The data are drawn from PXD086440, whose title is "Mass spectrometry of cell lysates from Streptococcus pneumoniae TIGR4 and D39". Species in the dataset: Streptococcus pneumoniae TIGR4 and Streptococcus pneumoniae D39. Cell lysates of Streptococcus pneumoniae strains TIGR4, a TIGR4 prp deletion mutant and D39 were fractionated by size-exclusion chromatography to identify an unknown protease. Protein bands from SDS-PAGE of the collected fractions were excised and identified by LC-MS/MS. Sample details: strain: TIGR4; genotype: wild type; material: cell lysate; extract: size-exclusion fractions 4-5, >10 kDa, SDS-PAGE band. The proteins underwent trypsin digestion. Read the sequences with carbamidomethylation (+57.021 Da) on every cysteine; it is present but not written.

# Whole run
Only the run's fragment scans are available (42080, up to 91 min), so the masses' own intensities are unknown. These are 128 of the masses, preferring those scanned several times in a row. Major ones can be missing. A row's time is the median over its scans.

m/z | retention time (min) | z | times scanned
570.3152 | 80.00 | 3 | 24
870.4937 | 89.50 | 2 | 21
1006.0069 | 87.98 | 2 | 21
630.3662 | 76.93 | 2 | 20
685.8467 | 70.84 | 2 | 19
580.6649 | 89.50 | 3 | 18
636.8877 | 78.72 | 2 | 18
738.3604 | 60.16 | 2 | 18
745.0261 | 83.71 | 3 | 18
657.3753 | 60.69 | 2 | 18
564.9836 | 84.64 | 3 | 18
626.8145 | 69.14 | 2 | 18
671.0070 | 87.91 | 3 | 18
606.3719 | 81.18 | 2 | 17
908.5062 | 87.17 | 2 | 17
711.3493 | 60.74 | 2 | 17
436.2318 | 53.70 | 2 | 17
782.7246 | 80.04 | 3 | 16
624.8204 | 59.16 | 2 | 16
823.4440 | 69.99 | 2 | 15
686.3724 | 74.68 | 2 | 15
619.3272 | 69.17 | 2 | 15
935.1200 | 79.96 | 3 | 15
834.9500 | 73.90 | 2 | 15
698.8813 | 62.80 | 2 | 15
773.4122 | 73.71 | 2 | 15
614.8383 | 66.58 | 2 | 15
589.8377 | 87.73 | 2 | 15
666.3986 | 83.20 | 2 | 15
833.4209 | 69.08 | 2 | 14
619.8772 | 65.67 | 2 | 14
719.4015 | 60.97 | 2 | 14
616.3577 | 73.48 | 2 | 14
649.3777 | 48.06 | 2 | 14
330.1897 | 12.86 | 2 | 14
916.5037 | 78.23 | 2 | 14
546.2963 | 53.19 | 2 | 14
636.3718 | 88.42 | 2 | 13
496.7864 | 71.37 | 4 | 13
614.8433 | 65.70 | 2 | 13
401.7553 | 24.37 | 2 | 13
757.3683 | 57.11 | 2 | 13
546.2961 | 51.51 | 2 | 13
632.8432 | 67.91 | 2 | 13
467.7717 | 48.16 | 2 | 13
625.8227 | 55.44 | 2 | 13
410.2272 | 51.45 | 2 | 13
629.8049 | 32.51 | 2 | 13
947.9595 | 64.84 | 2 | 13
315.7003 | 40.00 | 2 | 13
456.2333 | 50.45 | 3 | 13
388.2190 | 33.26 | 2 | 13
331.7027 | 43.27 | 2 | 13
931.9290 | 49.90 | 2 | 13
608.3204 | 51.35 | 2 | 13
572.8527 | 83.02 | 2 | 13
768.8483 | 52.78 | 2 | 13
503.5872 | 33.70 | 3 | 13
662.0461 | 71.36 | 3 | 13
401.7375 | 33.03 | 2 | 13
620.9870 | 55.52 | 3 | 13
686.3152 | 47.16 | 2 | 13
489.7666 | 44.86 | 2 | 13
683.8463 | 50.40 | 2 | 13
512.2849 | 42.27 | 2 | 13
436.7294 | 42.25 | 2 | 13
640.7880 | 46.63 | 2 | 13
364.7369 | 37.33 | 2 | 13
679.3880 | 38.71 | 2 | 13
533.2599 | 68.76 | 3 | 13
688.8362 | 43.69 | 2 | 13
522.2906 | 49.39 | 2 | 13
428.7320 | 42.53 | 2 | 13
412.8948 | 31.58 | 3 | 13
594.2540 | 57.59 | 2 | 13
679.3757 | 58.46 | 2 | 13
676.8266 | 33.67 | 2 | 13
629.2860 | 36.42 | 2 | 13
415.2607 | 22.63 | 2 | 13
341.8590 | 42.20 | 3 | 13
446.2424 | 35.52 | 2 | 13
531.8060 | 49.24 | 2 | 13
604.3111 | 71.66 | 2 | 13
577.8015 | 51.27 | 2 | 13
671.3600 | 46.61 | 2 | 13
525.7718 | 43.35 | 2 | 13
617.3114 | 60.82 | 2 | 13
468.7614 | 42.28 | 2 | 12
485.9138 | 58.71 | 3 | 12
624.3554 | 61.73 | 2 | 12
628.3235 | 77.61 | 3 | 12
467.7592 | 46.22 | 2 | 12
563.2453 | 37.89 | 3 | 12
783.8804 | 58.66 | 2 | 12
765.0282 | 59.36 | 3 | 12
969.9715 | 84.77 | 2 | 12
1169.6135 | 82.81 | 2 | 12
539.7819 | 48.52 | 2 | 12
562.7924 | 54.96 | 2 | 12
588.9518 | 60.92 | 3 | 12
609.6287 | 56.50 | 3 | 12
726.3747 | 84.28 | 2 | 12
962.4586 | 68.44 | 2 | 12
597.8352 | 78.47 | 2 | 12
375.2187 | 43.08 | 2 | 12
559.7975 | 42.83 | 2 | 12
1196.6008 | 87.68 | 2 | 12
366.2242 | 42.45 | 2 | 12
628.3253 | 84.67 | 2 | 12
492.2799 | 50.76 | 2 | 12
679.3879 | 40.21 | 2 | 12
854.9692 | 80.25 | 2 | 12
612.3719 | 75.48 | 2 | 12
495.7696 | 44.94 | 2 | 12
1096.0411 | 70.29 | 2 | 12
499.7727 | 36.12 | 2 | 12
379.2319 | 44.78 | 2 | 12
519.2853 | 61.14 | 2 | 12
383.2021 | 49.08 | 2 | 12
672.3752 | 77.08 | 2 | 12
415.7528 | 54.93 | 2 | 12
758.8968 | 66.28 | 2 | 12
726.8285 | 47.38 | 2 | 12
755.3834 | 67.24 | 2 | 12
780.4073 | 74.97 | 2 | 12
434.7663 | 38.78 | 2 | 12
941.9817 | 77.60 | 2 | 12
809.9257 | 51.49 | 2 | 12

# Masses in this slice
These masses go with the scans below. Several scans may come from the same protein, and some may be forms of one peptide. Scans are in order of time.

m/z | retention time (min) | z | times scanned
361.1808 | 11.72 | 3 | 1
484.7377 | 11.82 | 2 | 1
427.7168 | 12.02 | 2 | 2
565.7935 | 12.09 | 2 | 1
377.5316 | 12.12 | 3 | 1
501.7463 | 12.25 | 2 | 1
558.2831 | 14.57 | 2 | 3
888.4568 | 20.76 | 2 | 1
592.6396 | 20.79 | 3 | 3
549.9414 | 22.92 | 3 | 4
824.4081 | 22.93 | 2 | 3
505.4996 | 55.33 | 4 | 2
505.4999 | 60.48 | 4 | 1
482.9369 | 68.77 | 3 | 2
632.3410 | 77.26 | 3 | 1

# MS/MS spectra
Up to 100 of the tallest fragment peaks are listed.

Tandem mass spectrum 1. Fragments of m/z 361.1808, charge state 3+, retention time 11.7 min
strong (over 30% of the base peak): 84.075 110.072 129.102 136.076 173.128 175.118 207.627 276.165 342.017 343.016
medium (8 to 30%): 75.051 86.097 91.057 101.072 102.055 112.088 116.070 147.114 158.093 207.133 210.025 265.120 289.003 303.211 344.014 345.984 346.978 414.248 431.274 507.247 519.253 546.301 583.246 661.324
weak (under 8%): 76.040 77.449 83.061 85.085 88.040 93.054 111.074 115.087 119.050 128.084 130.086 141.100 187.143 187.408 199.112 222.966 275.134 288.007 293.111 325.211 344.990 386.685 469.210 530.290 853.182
Interpretation: KYEDDQKR - 99%
Matched peaks:
y1	175.118
y2	303.211
y3	431.274
y4	546.301
y5	661.324
y1-17	158.093
y3-17	414.248
y3-17^2	207.627
y6-18^2	386.685
b2-17	275.134
imm D	88.040
imm Q	101.072
imm E	102.055
imm R-17	112.088
imm Y	136.076

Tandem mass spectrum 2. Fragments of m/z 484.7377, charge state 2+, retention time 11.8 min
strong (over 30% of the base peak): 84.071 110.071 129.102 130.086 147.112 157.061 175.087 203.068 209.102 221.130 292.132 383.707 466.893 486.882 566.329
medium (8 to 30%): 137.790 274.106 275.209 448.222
Interpretation: SDAEYQKK - 99%
Matched peaks:
y1	147.112
y2	275.209
y4	566.329
y6^2	383.707
b2	203.068
b3	274.106
y1-18	129.102
y1-17	130.086

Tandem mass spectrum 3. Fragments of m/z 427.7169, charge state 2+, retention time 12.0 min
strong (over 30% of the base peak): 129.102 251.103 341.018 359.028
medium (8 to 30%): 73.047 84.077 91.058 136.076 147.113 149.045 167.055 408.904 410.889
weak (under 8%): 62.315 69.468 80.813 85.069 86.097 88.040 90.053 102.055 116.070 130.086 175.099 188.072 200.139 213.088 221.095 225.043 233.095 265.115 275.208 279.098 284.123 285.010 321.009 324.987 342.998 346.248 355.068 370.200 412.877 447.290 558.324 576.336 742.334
Interpretation: DYETAKK - 99%
Matched peaks:
y1	147.113
y2	275.208
y3	346.248
y4	447.290
y5	576.336
y6^2	370.200
b2	279.098
y1-18	129.102
y1-17	130.086
y5-18	558.324
a1	88.040
a2	251.103
imm E	102.055
imm Y	136.076

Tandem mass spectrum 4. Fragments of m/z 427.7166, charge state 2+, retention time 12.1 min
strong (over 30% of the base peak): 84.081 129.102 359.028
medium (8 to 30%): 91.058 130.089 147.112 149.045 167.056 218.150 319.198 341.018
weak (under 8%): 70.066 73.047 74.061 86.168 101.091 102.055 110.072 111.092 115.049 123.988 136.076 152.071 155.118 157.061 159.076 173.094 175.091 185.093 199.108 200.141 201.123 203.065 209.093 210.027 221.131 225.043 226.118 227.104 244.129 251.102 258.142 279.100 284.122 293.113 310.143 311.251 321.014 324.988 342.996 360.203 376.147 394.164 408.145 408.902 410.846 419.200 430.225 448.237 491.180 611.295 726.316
Interpretation: KDYETAK - 99%
Matched peaks:
y1	147.112
y2	218.150
y3	319.198
y4	448.237
y5	611.295
b2	244.129
y1-18	129.102
y1-17	130.089
y2-18	200.141
y2-17	201.123
y4-18	430.225
b2-18	226.118
b2-17	227.104
b5-18^2	310.143
prec-17^2	419.200
imm T	74.061
imm K-17	84.081
imm E	102.055
imm Y	136.076

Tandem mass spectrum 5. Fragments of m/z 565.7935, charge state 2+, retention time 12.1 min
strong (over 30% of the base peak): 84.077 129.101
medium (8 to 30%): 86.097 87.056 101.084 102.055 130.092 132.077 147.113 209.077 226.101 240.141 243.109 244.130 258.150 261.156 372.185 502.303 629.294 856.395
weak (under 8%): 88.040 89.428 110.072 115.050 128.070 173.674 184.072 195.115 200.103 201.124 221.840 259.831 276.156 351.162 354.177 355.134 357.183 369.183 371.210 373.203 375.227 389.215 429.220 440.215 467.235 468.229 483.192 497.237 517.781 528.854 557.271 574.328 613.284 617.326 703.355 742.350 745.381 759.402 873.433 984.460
Interpretation: KEQQDLQNK - 99%
Matched peaks:
y1	147.113
y2	261.156
y3	389.215
y4	502.303
y5	617.326
y6	745.381
y7	873.433
b2	258.150
b5	629.294
b8	984.460
y1-18	129.101
y2-17	244.130
y3-17	372.185
b3-17	369.183
b4-17	497.237
prec-17^2	557.271
imm L/I	86.097
imm N	87.056
imm D	88.040
imm E	102.055

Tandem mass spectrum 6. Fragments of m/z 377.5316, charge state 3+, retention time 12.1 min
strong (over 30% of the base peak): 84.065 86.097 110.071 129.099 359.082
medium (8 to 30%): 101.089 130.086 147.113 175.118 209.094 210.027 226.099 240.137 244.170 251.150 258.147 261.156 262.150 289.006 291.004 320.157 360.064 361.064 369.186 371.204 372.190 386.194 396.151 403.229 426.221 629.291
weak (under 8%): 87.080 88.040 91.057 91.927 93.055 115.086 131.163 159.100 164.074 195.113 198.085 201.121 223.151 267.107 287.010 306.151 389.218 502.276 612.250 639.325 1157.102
The same neutral mass as scan 5, at another charge and at about the same time. Recurring here: that scan's b2, b5, y1, y2 and y3.
Interpretation: KEQQDLQNK - 99%
Matched peaks:
y1	147.113
y2	261.156
y3	389.218
y3^2	195.113
b2	258.147
b5	629.291
y1-17	130.086
y3-18	371.204
y3-17	372.190
b2-18	240.137
b3-17	369.186
b5-18^2	306.151
imm L/I	86.097
imm D	88.040

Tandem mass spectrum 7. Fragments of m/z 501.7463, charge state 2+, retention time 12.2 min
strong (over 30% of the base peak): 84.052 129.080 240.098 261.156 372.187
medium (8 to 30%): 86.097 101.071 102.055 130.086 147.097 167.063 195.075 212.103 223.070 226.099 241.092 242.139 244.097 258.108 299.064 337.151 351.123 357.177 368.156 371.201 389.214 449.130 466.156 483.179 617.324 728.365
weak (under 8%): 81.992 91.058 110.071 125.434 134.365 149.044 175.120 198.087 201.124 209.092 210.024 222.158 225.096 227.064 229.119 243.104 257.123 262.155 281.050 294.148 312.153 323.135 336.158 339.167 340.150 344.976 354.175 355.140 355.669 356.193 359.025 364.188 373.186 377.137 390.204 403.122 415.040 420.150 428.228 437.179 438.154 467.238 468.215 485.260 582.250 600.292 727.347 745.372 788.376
Relative to scan 5, this peptide measures about 128.09 Da lighter. Shared peaks include that scan's y2, y3 and y5.
Interpretation: EQQDLQNK - 98%
Matched peaks:
y2	261.156
y3	389.214
y5	617.324
b2	258.108
y1-17	130.086
y3-18	371.201
y3-17	372.187
y5-17	600.292
y6-18^2	364.188
b2-18	240.098
b3-18	368.156
b4-18	483.179
a1	102.055
internal LQN	356.193
internal QDL	357.177
imm L/I	86.097
imm Q	101.071

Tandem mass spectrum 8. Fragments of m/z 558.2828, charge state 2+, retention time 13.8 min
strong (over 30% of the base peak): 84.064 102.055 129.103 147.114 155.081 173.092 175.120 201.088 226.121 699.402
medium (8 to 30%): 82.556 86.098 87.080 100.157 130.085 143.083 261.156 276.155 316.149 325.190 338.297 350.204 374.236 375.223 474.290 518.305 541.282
Interpretation: AEESPQVVEK - 99%
Matched peaks:
y1	147.114
y2	276.155
y3	375.223
y4	474.290
y6	699.402
y6^2	350.204
b2	201.088
y1-18	129.103
y1-17	130.085
a2	173.092
imm E	102.055

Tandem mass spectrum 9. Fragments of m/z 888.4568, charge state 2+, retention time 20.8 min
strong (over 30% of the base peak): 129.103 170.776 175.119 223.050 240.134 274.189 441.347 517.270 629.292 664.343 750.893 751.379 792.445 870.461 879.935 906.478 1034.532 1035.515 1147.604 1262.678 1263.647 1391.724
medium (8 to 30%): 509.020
Compared with scan 6, this peptide measures about 645.33 Da heavier. Shared peaks include scan 6's b5. Moved by the same mass: scan 6's y1 to 792.445 (y6 here), y2 to 906.478 (y7 here), y3 to 1034.532 (y8 here).
Interpretation: KEQQDLQNKFNEVR - 99%
Matched peaks:
y1	175.119
y2	274.189
y4	517.270
y5	664.343
y6	792.445
y7	906.478
y8	1034.532
y9	1147.604
b5	629.292
y12-18^2	750.893
y12-17^2	751.379
b2-18	240.134
prec-17^2	879.935

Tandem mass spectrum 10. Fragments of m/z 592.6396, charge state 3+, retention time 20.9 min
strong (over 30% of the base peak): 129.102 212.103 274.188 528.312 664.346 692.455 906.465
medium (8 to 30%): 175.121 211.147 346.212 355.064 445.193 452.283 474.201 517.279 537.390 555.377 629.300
The same neutral mass as scan 9, at another charge and at about the same time. Recurring here: scan 9's b5, y1, y2, y4, y5 and y7.
Interpretation: KEQQDLQNKFNEVR - 90%
Matched peaks:
y1	175.121
y2	274.188
y4	517.279
y5	664.346
y7	906.465
b5	629.300

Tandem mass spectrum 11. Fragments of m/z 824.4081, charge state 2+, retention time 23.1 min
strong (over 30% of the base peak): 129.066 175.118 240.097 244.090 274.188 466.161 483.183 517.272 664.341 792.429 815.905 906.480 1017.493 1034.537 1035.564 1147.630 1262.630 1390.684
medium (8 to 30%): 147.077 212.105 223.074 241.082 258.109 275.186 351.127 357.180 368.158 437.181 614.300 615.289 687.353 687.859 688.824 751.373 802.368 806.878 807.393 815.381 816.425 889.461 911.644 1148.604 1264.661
Compared with scan 10, this peptide measures about 128.10 Da lighter. Shared peaks include that scan's y1, y2, y4, y5 and y7.
Interpretation: EQQDLQNKFNEVR - 99%
Matched peaks:
y1	175.118
y2	274.188
y4	517.272
y5	664.341
y6	792.429
y7	906.480
y8	1034.537
y9	1147.630
y10	1262.630
y11	1390.684
b2	258.109
y7-17	889.461
y8-17	1017.493
y11-17^2	687.353
y12-17^2	751.373
b2-18	240.097
b2-17	241.082
b3-18	368.158
b4-18	483.183
b10-18^2	614.300
prec-17^2	815.905
y11-17^2 iso1	687.859

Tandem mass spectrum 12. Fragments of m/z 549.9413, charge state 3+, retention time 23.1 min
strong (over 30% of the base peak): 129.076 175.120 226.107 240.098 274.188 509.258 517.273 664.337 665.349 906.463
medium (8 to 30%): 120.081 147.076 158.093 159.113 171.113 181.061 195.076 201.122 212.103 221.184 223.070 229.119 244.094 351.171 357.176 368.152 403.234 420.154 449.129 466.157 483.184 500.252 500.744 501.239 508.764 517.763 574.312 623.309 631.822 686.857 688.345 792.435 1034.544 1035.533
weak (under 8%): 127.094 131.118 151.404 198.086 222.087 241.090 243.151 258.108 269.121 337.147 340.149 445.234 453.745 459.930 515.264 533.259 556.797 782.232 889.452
The same neutral mass as scan 11, in a different charge state and at about the same time. Shared peaks include that scan's b2, y1, y2, y4, y5, y6, y7 and y8.
Interpretation: EQQDLQNKFNEVR - 99%
Matched peaks:
y1	175.120
y2	274.188
y3	403.234
y4	517.273
y5	664.337
y6	792.435
y7	906.463
y7^2	453.745
y8	1034.544
y8^2	517.763
y9^2	574.312
y10^2	631.822
b2	258.108
y1-17	158.093
y4-17	500.252
y7-17	889.452
y7-17^2	445.234
y8-18^2	508.764
y8-17^2	509.258
y10-17^2	623.309
y11-18^2	686.857
b2-18	240.098
b3-18	368.152
b4-18	483.184
internal DL-28	201.122
internal DL	229.119
internal QD	244.094
internal QDL	357.176
imm F	120.081

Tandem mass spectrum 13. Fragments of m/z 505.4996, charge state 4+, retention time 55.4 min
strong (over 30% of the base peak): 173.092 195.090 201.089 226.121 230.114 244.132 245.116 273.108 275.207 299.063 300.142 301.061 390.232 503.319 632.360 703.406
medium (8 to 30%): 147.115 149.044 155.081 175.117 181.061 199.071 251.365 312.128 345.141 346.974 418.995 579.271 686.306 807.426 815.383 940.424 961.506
Interpretation: TQDELDKEAEEVELDKK - 90%
Matched peaks:
y1	147.115
y2	275.207
y3	390.232
y4	503.319
y5	632.360
b2	230.114
b3	345.141
b14^2	815.383

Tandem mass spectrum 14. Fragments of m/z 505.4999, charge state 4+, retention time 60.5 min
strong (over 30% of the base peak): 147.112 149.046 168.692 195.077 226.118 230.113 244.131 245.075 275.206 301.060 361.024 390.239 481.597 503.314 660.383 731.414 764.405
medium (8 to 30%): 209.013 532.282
The same precursor as scan 13, but 5 min later. The peaks in common include that scan's b2, y1, y2, y3 and y4.
Interpretation: TQDELDKEAEEVELDKK - 90%
Matched peaks:
y1	147.112
y2	275.206
y3	390.239
y4	503.314
y6	731.414
b2	230.113
y13-18^2	764.405
internal DE	245.075

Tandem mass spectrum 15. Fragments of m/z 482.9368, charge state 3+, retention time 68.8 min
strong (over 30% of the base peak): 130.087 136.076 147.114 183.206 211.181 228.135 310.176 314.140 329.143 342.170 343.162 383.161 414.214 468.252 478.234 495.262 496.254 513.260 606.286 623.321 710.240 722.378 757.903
Interpretation: LNDVALVVQNAYK - 99%
Matched peaks:
y1	147.114
y2	310.176
y4	495.262
y5	623.321
y6	722.378
b2	228.135
b3	343.162
b5	513.260
y1-17	130.087
y4-17	478.234
y5-17	606.286
imm Y	136.076

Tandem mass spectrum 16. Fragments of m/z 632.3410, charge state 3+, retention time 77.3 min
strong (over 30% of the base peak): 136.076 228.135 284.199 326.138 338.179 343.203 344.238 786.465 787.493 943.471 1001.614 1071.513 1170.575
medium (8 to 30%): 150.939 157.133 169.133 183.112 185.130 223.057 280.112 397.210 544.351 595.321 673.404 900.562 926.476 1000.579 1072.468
Compared with scan 15, this peptide measures about 448.21 Da heavier. The peaks in common include scan 15's b2. Shifted by that mass: scan 15's y1 to 595.321 (y4 here), y4 to 943.471 (y7 here), y5 to 1071.513 (y8 here), y6 to 1170.575 (y9 here).
Interpretation: LNDVALVVQNAYKEYR - 90%
Matched peaks:
y2	338.179
y4	595.321
y7	943.471
y8	1071.513
y9	1170.575
b2	228.135
b3-17	326.138
imm Y	136.076

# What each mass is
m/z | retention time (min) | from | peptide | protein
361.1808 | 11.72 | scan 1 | KYEDDQKR | pspA
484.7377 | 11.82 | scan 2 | SDAEYQKK | pspA
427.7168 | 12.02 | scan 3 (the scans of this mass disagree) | DYETAKK | pspA
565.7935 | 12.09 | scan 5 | KEQQDLQNK | pspA
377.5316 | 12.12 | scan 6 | KEQQDLQNK | pspA
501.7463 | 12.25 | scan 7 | EQQDLQNK | pspA
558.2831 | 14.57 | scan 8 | AEESPQVVEK | pspA
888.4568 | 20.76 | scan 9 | KEQQDLQNKFNEVR | pspA
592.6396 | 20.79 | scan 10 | KEQQDLQNKFNEVR | pspA
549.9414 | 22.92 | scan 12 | EQQDLQNKFNEVR | pspA
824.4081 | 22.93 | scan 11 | EQQDLQNKFNEVR | pspA
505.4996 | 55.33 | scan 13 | TQDELDKEAEEVELDKK | a variant or close relative of pspA
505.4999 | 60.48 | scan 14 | TQDELDKEAEEVELDKK | a variant or close relative of pspA
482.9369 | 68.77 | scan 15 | LNDVALVVQNAYK | pspA
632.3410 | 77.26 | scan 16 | LNDVALVVQNAYKEYR | pspA

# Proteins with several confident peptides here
- Scans 1, 2, 3, 4, 5, 6, 7, 8, 9, 10, 11, 12, 13, 14, 15 and 16: 12 peptides of Pneumococcal surface protein A (pspA, A0A0H2UMZ8) or of its close relatives.